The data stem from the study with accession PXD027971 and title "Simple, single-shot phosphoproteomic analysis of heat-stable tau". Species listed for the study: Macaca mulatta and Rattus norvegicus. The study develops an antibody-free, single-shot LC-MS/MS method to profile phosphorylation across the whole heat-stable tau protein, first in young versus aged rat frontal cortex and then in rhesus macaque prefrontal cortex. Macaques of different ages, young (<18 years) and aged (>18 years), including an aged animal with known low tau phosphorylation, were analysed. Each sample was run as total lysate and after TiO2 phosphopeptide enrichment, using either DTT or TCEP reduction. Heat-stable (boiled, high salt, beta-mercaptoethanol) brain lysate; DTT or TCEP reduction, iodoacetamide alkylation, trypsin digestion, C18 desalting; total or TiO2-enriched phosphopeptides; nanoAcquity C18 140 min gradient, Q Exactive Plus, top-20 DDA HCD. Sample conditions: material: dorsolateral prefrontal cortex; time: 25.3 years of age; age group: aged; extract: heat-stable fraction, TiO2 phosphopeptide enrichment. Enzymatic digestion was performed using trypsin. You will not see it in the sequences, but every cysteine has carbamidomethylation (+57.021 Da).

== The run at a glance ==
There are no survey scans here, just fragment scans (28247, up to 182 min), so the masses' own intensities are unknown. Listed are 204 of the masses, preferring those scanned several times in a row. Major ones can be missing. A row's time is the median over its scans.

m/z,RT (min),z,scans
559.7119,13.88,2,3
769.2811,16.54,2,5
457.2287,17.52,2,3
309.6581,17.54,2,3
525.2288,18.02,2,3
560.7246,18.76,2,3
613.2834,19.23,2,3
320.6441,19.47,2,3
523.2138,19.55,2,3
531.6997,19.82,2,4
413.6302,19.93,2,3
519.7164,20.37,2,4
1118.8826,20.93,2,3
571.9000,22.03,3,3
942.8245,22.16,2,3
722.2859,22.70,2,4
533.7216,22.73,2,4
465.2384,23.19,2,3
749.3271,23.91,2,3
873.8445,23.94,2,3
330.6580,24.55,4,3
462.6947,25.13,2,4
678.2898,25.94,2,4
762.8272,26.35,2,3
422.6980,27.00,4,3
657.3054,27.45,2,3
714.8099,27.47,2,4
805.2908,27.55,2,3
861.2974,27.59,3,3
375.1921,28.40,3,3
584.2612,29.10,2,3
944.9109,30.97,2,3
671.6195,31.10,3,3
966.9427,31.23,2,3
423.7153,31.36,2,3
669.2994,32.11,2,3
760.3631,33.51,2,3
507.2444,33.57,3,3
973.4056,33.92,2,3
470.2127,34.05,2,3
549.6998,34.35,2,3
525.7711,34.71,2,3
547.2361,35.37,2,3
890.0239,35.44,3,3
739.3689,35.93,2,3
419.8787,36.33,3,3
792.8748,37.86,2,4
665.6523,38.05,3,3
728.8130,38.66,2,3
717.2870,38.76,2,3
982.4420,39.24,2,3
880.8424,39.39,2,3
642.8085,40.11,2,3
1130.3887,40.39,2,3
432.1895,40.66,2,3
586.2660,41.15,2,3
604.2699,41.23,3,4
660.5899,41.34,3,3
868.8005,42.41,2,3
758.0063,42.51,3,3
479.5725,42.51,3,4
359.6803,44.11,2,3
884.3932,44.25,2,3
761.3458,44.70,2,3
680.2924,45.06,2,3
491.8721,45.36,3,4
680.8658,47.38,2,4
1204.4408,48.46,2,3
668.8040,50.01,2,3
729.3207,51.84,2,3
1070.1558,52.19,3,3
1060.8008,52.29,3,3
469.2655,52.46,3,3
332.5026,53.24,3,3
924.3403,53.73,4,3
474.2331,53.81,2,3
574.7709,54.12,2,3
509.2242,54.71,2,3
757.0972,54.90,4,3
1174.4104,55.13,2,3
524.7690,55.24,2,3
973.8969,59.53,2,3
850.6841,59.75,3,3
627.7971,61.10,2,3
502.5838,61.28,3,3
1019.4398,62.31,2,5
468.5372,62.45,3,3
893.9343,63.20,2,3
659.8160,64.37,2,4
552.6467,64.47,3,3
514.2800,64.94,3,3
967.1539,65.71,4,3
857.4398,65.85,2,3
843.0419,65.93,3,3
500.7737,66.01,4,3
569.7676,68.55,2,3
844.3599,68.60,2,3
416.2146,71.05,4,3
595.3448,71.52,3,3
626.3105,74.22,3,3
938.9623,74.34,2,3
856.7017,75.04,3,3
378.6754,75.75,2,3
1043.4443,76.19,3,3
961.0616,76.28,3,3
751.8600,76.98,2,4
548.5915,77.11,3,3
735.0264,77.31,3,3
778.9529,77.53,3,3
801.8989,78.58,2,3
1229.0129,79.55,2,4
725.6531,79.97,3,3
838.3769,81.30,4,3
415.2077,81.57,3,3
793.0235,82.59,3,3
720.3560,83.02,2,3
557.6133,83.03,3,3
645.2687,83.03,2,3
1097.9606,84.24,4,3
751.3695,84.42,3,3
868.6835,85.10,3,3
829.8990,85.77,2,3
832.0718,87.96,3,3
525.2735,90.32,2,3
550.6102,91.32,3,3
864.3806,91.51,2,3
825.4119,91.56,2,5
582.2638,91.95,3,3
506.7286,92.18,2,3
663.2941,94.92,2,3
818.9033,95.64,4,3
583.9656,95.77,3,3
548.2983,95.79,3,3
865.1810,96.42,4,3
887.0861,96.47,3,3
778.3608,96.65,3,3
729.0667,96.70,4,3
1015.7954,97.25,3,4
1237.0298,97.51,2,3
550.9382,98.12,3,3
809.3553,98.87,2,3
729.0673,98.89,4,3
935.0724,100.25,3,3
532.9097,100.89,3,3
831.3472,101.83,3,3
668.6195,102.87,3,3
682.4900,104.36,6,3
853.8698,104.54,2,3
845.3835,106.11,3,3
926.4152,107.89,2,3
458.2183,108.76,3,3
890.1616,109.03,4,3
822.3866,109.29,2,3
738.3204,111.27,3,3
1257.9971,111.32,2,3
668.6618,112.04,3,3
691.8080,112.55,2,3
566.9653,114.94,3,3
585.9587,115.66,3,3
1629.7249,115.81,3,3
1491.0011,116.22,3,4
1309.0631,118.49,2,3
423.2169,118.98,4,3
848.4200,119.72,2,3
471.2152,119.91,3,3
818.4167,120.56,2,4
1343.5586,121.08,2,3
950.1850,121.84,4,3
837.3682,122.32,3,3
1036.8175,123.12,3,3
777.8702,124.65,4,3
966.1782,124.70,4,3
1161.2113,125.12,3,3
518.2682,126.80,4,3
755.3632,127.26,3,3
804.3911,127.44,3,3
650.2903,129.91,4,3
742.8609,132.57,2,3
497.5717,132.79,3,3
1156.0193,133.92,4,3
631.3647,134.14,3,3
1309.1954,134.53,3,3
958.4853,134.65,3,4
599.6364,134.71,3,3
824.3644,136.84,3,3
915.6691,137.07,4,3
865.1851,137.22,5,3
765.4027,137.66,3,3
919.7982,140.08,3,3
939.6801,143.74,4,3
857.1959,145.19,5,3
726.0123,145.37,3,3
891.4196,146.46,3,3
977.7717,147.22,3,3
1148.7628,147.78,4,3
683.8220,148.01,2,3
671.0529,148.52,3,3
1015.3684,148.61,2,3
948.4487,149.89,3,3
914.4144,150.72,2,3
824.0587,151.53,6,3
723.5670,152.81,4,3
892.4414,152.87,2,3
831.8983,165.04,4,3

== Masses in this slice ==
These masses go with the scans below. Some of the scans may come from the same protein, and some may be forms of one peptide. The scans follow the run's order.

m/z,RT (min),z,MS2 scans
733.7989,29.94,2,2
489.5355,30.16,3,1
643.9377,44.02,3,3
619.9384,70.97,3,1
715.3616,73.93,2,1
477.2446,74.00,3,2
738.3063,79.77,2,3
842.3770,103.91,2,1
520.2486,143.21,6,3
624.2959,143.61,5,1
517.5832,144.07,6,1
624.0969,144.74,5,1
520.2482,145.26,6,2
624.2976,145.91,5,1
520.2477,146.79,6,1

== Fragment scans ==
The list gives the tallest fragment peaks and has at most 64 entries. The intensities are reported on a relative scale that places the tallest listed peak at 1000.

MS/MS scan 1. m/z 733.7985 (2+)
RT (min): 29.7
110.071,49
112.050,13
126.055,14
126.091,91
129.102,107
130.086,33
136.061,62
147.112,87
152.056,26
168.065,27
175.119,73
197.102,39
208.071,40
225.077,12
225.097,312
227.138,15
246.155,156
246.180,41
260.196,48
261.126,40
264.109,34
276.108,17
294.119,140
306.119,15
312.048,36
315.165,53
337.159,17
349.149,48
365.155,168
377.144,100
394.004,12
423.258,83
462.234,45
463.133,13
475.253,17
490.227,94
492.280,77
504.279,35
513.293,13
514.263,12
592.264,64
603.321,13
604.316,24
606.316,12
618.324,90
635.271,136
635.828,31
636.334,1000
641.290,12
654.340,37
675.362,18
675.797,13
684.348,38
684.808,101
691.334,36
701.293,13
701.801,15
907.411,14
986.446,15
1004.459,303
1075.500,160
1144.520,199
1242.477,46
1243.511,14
Best hit: SHS(ph)APSEVGSSDAR (confidence 0.99)
Source protein: Leucine zipper protein 1 (EGK_00358, G7MHG4)
Fragment ions: 110.071 H immonium; 175.119 y1; 197.102 a2; 225.097 b2; 246.155 y2; 294.119 b3-H3PO4; 365.155 b4-H3PO4; 463.133 b4; 592.264 y6; 641.290 y13-H3PO4(2+); 684.808 parent-H3PO4(2+); 691.334 y7; 907.411 y9; 986.446 y10-H2O; 1004.459 y10; 1075.500 y11; 1144.520 y12-H3PO4; 1242.477 y12

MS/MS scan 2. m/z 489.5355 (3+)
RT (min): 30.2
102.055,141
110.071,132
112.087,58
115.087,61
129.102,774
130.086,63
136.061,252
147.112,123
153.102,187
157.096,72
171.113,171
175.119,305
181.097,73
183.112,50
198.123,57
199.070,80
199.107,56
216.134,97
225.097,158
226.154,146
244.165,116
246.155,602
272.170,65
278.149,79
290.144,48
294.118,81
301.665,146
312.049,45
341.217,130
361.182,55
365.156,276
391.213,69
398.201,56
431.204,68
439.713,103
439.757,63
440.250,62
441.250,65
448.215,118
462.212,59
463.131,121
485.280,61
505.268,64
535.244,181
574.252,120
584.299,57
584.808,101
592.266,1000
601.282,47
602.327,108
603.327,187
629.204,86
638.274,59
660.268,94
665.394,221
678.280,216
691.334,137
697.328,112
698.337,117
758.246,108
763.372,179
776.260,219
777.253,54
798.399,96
The same neutral mass as scan 1, at another charge and at about the same time. The peaks in common include that scan's b2, b4, y1, y2, y6 and y7.
Best hit: SHS(ph)APSEVGSSDAR (confidence 0.95)
Source protein: Leucine zipper protein 1 (EGK_00358, G7MHG4)
Fragment ions: 102.055 E immonium; 110.071 H immonium; 112.087 R-NH3 immonium; 129.102 int. VG-CO; 157.096 int. VG; 175.119 y1; 181.097 y3(2+); 225.097 b2; 246.155 y2; 294.118 b3-H3PO4; 361.182 y3; 365.156 b4-H3PO4; 448.215 y4; 462.212 b5-H3PO4; 463.131 b4; 535.244 y5; 574.252 y6-H2O; 592.266 y6; 629.204 b6-H2O; 678.280 b7-H3PO4; 691.334 y7; 758.246 b7-H2O; 776.260 b7

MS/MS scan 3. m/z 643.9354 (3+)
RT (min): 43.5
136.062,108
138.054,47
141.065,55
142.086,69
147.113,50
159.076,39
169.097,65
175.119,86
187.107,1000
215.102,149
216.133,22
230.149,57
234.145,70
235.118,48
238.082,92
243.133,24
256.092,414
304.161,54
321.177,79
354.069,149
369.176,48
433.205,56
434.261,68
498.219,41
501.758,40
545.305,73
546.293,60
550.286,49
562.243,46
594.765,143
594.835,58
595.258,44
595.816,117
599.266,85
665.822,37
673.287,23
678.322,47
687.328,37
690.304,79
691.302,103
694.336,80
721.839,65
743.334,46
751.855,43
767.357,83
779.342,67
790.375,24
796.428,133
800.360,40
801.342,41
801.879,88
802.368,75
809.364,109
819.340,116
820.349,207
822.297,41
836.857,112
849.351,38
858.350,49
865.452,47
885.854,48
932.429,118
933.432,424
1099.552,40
Best hit: DVDDGSGSPHS(ph)PHQLSSK (confidence 0.99)
Source protein: non-specific serine/threonine protein kinase (WNK1, I0FUC0)
Fragment ions: 147.113 y1; 187.107 a2; 215.102 b2; 216.133 y2-H2O; 234.145 y2; 321.177 y3; 434.261 y4; 501.758 y9-H3PO4(2+); 550.286 y10-H3PO4(2+); 665.822 y13-H3PO4(2+); 694.336 y14-H3PO4(2+); 743.334 y14(2+); 751.855 y15-H3PO4(2+); 796.428 y7; 809.364 y16-H3PO4(2+); 849.351 y16-H2O(2+); 858.350 y16(2+); 865.452 y8-H3PO4

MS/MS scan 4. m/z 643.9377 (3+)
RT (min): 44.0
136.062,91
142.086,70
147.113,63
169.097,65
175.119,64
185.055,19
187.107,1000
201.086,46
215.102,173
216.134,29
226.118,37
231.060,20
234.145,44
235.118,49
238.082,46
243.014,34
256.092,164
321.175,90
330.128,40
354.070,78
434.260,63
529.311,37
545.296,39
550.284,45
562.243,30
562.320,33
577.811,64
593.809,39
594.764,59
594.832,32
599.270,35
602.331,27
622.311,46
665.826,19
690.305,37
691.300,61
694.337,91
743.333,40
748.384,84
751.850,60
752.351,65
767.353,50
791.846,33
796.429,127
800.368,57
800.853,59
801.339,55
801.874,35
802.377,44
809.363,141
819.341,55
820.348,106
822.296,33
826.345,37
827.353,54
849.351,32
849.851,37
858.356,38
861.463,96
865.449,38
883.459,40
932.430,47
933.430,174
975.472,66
Same precursor as scan 3. Shared peaks include scan 3's b2, y1, y2, y3, y4, y7, y14(2+) and y16(2+).
Best hit: DVDDGSGSPHS(ph)PHQLSSK (confidence 0.60) / DVDDGSGS(ph)PHSPHQLSSK (confidence 0.35)
Same sequence; the site is what is uncertain.
Source protein: non-specific serine/threonine protein kinase (WNK1, I0FUC0)
Fragment ions for the leading candidate: 147.113 y1; 187.107 a2; 215.102 b2; 216.134 y2-H2O; 231.060 int. DD; 234.145 y2; 235.118 int. PH; 321.175 y3; 330.128 b3; 434.260 y4; 545.296 y5-NH3; 550.284 y10-H3PO4(2+); 562.320 y5; 593.809 y11-H3PO4(2+); 599.270 y10(2+); 622.311 y12-H3PO4(2+); 665.826 y13-H3PO4(2+); 694.337 y14-H3PO4(2+); 743.333 y14(2+); 751.850 y15-H3PO4(2+); 752.351 y15-H3PO4(2+) isotope; 791.846 y15-H2O(2+); 796.429 y7; 800.853 y15(2+); 809.363 y16-H3PO4(2+); 849.351 y16-H2O(2+); 849.851 y16-NH3(2+); 858.356 y16(2+); 865.449 y8-H3PO4

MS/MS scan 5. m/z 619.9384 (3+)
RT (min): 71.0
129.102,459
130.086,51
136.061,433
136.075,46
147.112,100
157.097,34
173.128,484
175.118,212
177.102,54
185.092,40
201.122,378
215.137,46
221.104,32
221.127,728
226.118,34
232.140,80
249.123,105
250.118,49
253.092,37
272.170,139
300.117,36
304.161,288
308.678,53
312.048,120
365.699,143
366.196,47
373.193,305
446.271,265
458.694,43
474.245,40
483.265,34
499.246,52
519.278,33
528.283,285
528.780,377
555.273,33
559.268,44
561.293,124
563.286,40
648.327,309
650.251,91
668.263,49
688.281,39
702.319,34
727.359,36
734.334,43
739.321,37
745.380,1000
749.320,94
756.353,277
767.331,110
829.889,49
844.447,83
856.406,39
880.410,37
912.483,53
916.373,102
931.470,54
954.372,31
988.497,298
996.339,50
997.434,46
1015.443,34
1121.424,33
Best hit: TFS(ph)DTTHGSVPSDTLGR (confidence 0.65) / TFSDT(ph)THGSVPSDTLGR (confidence 0.20) / TFSDTT(ph)HGSVPSDTLGR (confidence 0.15)
Same sequence; the site is what is uncertain.
Source protein: Leucine zipper protein 1 (EGK_00358, G7MHG4)
Fragment ions for the leading candidate: 157.097 int. PS-CO; 175.118 y1; 185.092 int. PS; 215.137 int. TL; 221.127 a2; 232.140 y2; 249.123 b2; 300.117 int. PSD; 373.193 y7(2+); 446.271 y4; 458.694 b9-H3PO4(2+); 561.293 y5; 563.286 y11(2+); 648.327 y6; 727.359 y7-H2O; 745.380 y7; 756.353 y15-H3PO4(2+); 829.889 y16-H3PO4(2+); 844.447 y8; 916.373 b9-H3PO4; 931.470 y9; 988.497 y10; 996.339 b9-H2O; 1015.443 b10-H3PO4

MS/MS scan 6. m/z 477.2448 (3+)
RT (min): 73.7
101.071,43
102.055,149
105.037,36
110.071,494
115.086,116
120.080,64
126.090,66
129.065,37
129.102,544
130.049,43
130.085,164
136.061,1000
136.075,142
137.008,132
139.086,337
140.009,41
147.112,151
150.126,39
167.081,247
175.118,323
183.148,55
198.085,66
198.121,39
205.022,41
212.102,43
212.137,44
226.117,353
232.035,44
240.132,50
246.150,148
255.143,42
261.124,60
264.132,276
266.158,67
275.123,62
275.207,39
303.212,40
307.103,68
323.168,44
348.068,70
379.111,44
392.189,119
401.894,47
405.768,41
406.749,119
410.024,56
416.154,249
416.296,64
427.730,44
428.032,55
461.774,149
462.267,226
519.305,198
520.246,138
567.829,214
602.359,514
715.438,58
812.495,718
Best hit: AGS(ph)PPQPLGELKR (confidence 0.99)
Source protein: MISP family member 3 (MISP3, A0A5F8AHQ7)
Fragment ions: 101.071 a2; 102.055 E immonium; 129.065 b2; 175.118 y1; 198.085 b3-H3PO4; 303.212 y2; 323.168 int. PPQ; 392.189 b5-H3PO4; 406.749 y7(2+); 416.296 y3; 461.774 y8-H2O(2+); 462.267 y8-NH3(2+); 519.305 y9(2+); 520.246 b6-H3PO4; 567.829 y10(2+); 602.359 y5; 715.438 y6; 812.495 y7

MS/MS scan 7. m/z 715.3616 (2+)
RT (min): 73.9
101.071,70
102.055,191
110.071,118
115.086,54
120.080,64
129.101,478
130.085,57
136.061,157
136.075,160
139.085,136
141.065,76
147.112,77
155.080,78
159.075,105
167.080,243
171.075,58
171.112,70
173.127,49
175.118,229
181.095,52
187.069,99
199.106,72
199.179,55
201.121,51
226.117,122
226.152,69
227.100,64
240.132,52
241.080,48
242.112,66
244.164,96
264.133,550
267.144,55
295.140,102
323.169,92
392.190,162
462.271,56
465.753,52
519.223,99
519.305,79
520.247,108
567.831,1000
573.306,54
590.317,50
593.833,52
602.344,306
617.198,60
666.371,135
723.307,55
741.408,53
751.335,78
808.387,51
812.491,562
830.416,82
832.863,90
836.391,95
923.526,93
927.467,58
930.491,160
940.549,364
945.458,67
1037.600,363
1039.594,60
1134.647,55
The same neutral mass as scan 6, at another charge and at about the same time. Recurring here: that scan's y1, y7, y9(2+) and y10(2+).
Best hit: AGS(ph)PPQPLGELKR (confidence 0.99)
Source protein: MISP family member 3 (MISP3, A0A5F8AHQ7)
Fragment ions: 101.071 a2; 102.055 E immonium; 159.075 int. GE-CO; 171.112 int. LG; 175.118 y1; 187.069 int. GE; 226.117 int. PQ; 295.140 b4-H3PO4; 323.169 int. PPQ; 392.190 b5-H3PO4; 462.271 y8-NH3(2+); 519.305 y9(2+); 520.247 b6-H3PO4; 567.831 y10(2+); 602.344 y11-H3PO4(2+); 666.371 parent-H3PO4(2+); 812.491 y7; 923.526 y8-NH3; 940.549 y8; 1037.600 y9; 1134.647 y10

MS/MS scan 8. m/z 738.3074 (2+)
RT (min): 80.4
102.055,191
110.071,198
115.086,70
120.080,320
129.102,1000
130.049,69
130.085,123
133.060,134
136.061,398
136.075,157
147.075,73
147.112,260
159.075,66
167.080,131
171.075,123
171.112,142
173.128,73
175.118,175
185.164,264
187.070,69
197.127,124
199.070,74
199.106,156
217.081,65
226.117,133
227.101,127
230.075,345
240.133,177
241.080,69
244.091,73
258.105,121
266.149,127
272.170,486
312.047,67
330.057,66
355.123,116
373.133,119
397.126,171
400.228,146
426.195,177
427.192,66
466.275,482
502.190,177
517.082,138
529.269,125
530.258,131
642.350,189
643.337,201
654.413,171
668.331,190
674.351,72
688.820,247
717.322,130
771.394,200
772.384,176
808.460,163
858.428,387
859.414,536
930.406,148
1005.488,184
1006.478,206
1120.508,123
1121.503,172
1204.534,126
Best hit: S(ph)STDFSELEQPR (confidence 0.45) / SS(ph)TDFSELEQPR (confidence 0.40) / SST(ph)DFSELEQPR (confidence 0.15)
Same sequence; the site is what is uncertain.
Source protein: Leucine zipper protein 1 (EGK_00358, G7MHG4)
Fragment ions for the leading candidate: 102.055 E immonium; 120.080 F immonium; 175.118 y1; 258.105 b3-H3PO4; 272.170 y2; 373.133 b4-H3PO4; 400.228 y3; 529.269 y4; 642.350 y5; 771.394 y6; 858.428 y7; 1005.488 y8; 1204.534 y10-NH3

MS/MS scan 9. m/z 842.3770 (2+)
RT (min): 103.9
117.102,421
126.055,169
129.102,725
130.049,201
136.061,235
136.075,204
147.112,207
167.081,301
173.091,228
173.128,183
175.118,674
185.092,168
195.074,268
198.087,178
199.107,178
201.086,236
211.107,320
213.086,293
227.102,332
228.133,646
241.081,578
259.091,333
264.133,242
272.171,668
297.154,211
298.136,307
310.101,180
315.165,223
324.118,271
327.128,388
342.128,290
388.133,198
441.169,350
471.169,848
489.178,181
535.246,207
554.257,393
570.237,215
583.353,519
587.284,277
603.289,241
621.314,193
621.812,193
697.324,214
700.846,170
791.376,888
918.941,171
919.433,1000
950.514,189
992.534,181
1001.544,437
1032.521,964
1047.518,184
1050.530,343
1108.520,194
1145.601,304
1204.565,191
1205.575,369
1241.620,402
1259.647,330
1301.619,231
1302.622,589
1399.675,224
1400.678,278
Best hit: S(ph)QENILQGFSTSHR (confidence 0.99)
Source protein: Leucine zipper protein 1 (EGK_00358, G7MHG4)
Fragment ions: 175.118 y1; 198.087 b2-H3PO4; 327.128 b3-H3PO4; 441.169 b4-H3PO4; 554.257 b5-H3PO4; 587.284 y5; 621.314 y11-H2O(2+); 621.812 y11-NH3(2+); 791.376 y7; 919.433 y8; 1032.521 y9; 1145.601 y10; 1259.647 y11

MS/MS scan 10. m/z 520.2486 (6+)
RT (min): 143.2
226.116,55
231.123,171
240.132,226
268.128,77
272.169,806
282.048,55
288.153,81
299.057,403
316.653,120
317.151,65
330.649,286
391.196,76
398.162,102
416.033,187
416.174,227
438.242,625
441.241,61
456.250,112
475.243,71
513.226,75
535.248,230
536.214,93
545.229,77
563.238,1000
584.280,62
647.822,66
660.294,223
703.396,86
Best hit: GDKDFPPAAAQVAHQKPHASM(ox)DKHPS(ph)PR (confidence 0.90)
Source protein: Death-associated protein 1 (DAP, H9FQM1)
Fragment ions: 240.132 int. PAA; 272.169 y2; 288.153 y5-H3PO4(2+); 330.649 b6(2+); 391.196 int. KDF; 398.162 b4-H2O; 416.174 b4; 438.242 y4-H3PO4; 535.248 a5; 536.214 y4; 545.229 b5-H2O; 563.238 b5; 660.294 b6; 703.396 y6-H3PO4

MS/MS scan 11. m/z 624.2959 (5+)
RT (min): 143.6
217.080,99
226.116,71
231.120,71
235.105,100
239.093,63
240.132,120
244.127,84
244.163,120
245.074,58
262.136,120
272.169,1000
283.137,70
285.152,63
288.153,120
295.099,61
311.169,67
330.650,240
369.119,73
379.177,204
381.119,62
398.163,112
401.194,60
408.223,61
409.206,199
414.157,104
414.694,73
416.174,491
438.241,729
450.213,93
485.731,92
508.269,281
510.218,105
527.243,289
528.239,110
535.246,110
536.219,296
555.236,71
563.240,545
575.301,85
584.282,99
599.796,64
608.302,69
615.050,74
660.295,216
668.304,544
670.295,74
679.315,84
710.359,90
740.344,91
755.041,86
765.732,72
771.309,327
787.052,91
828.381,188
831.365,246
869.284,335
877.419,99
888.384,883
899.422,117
Best hit: GDKDFPPAAAQVAHQKPHASM(ox)DKHPS(ph)PR selected as M+1 (confidence 0.75) / GDKDFPPAAAQVAHQKP(ox)HASMDKHPS(ph)PR selected as M+1 (confidence 0.10)
Same sequence; the site is what is uncertain.
Source protein: Death-associated protein 1 (DAP, H9FQM1)
Fragment ions for the leading candidate: 240.132 int. PAA; 244.127 int. DK; 272.169 y2; 283.137 b3-H2O; 288.153 y5-H3PO4(2+); 311.169 int. PAAA; 330.650 b6(2+); 379.177 b7(2+); 398.163 b4-H2O; 401.194 y6(2+); 408.223 int. PPAAA; 414.694 b8(2+); 416.174 b4; 438.241 y4-H3PO4; 450.213 b9(2+); 485.731 b10(2+); 535.246 a5; 536.219 y4; 563.240 b5; 575.301 y5-H3PO4; 660.295 b6; 679.315 y12-H3PO4(2+); 828.381 b8; 899.422 b9

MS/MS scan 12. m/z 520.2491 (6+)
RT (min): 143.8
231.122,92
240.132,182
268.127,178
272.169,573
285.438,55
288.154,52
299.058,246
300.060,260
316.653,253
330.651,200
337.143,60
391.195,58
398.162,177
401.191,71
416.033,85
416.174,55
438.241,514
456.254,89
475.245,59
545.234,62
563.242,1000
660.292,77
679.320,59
The same precursor as scan 10. Shared peaks include scan 10's b4, b5, b6, b6(2+) and y2.
Best hit: GDKDFPPAAAQVAHQKPHASM(ox)DKHPS(ph)PR (confidence 0.90)
Source protein: Death-associated protein 1 (DAP, H9FQM1)
Fragment ions: 240.132 int. PAA; 272.169 y2; 288.154 y5-H3PO4(2+); 330.651 b6(2+); 337.143 y5(2+); 391.195 int. KDF; 398.162 b4-H2O; 401.191 y6(2+); 416.174 b4; 438.241 y4-H3PO4; 545.234 b5-H2O; 563.242 b5; 660.292 b6; 679.320 y12-H3PO4(2+)

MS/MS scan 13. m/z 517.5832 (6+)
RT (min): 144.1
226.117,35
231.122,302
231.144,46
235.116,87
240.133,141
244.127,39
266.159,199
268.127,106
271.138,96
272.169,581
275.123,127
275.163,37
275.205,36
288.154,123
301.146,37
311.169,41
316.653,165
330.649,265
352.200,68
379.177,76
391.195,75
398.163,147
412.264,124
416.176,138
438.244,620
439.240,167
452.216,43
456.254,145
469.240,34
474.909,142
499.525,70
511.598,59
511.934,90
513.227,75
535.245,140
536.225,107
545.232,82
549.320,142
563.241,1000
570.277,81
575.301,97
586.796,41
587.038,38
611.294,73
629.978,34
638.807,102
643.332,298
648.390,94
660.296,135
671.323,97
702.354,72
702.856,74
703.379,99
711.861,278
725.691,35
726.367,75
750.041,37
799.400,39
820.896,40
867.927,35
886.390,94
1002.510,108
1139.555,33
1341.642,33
Relative to scan 10, this peptide measures about 15.99 Da lighter. Recurring here: scan 10's b4, b5, b6, b6(2+), y2 and y4.
Best hit: GDKDFPPAAAQVAHQKPHASMDKHPS(ph)PR (confidence 0.90)
Source protein: Death-associated protein 1 (DAP, H9FQM1)
Fragment ions: 235.116 int. PH; 240.133 int. PAA; 244.127 int. DK; 266.159 int. KH; 271.138 int. AAQ; 272.169 y2; 288.154 y5-H3PO4(2+); 301.146 b3; 311.169 int. PAAA; 330.649 b6(2+); 352.200 y6-H3PO4(2+); 379.177 b7(2+); 391.195 int. KDF; 398.163 b4-H2O; 416.176 b4; 438.244 y4-H3PO4; 535.245 a5; 536.225 y4; 545.232 b5-H2O; 563.241 b5; 575.301 y5-H3PO4; 660.296 b6; 671.323 y12-H3PO4(2+); 799.400 y14-H3PO4(2+); 867.927 y15-H3PO4(2+); 1341.642 y12-H3PO4

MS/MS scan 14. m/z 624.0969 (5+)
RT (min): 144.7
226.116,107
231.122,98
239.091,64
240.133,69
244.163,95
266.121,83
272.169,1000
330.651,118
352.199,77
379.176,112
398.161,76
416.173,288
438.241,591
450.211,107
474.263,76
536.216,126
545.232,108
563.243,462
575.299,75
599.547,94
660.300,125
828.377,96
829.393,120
Same neutral mass as scan 10, at another charge, but 2 min later. The peaks in common include that scan's b4, b5, b6, b6(2+), y2 and y4.
Best hit: GDKDFPPAAAQVAHQKPHASM(ox)DKHPS(ph)PR (confidence 0.90)
Source protein: Death-associated protein 1 (DAP, H9FQM1)
Fragment ions: 240.133 int. PAA; 266.121 int. HQ; 272.169 y2; 330.651 b6(2+); 352.199 y6-H3PO4(2+); 379.176 b7(2+); 398.161 b4-H2O; 416.173 b4; 438.241 y4-H3PO4; 450.211 b9(2+); 536.216 y4; 545.232 b5-H2O; 563.243 b5; 575.299 y5-H3PO4; 660.300 b6; 828.377 b8

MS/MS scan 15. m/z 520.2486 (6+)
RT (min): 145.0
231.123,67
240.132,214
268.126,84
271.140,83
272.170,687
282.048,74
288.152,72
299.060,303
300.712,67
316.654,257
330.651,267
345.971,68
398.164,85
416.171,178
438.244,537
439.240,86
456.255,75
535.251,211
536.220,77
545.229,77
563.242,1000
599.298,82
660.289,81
The same precursor as scan 10, but 2 min later. Recurring here: scan 10's b4, b5, b6, b6(2+), y2 and y4.
Best hit: GDKDFPPAAAQVAHQKPHASM(ox)DKHPS(ph)PR (confidence 0.90)
Source protein: Death-associated protein 1 (DAP, H9FQM1)
Fragment ions: 240.132 int. PAA; 271.140 int. AAQ; 272.170 y2; 288.152 y5-H3PO4(2+); 330.651 b6(2+); 398.164 b4-H2O; 416.171 b4; 438.244 y4-H3PO4; 535.251 a5; 536.220 y4; 545.229 b5-H2O; 563.242 b5; 599.298 b12(2+); 660.289 b6

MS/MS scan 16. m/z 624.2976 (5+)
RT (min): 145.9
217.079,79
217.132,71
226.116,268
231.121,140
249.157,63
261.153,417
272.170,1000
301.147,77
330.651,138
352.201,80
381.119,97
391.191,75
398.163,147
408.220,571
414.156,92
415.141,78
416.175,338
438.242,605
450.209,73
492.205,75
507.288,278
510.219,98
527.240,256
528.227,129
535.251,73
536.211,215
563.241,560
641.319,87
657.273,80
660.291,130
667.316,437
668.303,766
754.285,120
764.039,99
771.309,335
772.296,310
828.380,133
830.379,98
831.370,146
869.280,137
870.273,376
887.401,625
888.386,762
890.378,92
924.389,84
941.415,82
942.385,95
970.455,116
Best hit: GDKDFPPAAAQVAHQKPHASM(ox)DKHPS(ph)PR selected as M+1 (confidence 0.90)
Source protein: Death-associated protein 1 (DAP, H9FQM1)
Fragment ions: 272.170 y2; 301.147 b3; 330.651 b6(2+); 352.201 y6-H3PO4(2+); 391.191 int. KDF; 398.163 b4-H2O; 408.220 int. PPAAA; 416.175 b4; 438.242 y4-H3PO4; 450.209 b9(2+); 536.211 y4; 563.241 b5; 660.291 b6; 828.380 b8; 970.455 b10

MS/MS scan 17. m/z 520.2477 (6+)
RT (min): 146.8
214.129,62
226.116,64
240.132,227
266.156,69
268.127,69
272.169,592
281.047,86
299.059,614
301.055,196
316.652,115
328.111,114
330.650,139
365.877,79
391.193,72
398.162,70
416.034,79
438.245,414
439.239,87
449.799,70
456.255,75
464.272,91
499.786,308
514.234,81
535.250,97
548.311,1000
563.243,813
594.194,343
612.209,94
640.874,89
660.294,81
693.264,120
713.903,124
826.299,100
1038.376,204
Same precursor as scan 10, but 4 min later. Shared peaks include that scan's b5, b6, b6(2+) and y2.
Best hit: GDKDFPPAAAQVAHQKPHASM(ox)DKHPS(ph)PR (confidence 0.60)
Source protein: Death-associated protein 1 (DAP, H9FQM1), if the peptide is right
Fragment ions: 240.132 int. PAA; 272.169 y2; 330.650 b6(2+); 398.162 b4-H2O; 438.245 y4-H3PO4; 535.250 a5; 563.243 b5; 660.294 b6

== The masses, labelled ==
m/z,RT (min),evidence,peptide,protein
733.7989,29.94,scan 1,SHS(ph)APSEVGSSDAR,Leucine zipper protein 1 (G7MHG4)
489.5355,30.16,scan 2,SHS(ph)APSEVGSSDAR,Leucine zipper protein 1 (G7MHG4)
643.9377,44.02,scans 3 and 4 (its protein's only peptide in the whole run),DVDDGSGSPHS(ph)PHQLSSK,WNK1 (rests on one peptide)
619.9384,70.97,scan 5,TFS(ph)DTTHGSVPSDTLGR (site uncertain),Leucine zipper protein 1 (G7MHG4)
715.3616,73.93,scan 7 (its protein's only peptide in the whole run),AGS(ph)PPQPLGELKR,MISP3 (rests on one peptide)
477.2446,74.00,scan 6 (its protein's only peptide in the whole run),AGS(ph)PPQPLGELKR,MISP3 (rests on one peptide)
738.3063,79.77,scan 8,S(ph)STDFSELEQPR (site uncertain),Leucine zipper protein 1 (G7MHG4)
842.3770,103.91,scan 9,S(ph)QENILQGFSTSHR,Leucine zipper protein 1 (G7MHG4)
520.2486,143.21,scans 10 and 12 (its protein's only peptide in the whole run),GDKDFPPAAAQVAHQKPHASM(ox)DKHPS(ph)PR,DAP (rests on one peptide)
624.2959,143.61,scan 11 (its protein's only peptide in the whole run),GDKDFPPAAAQVAHQKPHASM(ox)DKHPS(ph)PR selected as M+1 (site uncertain),DAP (rests on one peptide)
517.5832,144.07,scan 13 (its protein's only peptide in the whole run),GDKDFPPAAAQVAHQKPHASMDKHPS(ph)PR,DAP (rests on one peptide)
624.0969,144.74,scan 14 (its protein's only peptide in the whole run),GDKDFPPAAAQVAHQKPHASM(ox)DKHPS(ph)PR,DAP (rests on one peptide)
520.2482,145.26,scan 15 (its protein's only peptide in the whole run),GDKDFPPAAAQVAHQKPHASM(ox)DKHPS(ph)PR,DAP (rests on one peptide)
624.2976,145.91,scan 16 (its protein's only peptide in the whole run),GDKDFPPAAAQVAHQKPHASM(ox)DKHPS(ph)PR selected as M+1,DAP (rests on one peptide)
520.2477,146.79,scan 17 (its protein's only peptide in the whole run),GDKDFPPAAAQVAHQKPHASM(ox)DKHPS(ph)PR (uncertain),"DAP, if the peptide is right (rests on one peptide)"

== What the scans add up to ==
- Scans 1, 2, 5, 8 and 9: 4 peptides of Leucine zipper protein 1 (EGK_00358, G7MHG4). These scans cover residues 510-526, 611-624, 903-916 and 956-967 of its 1076 residues.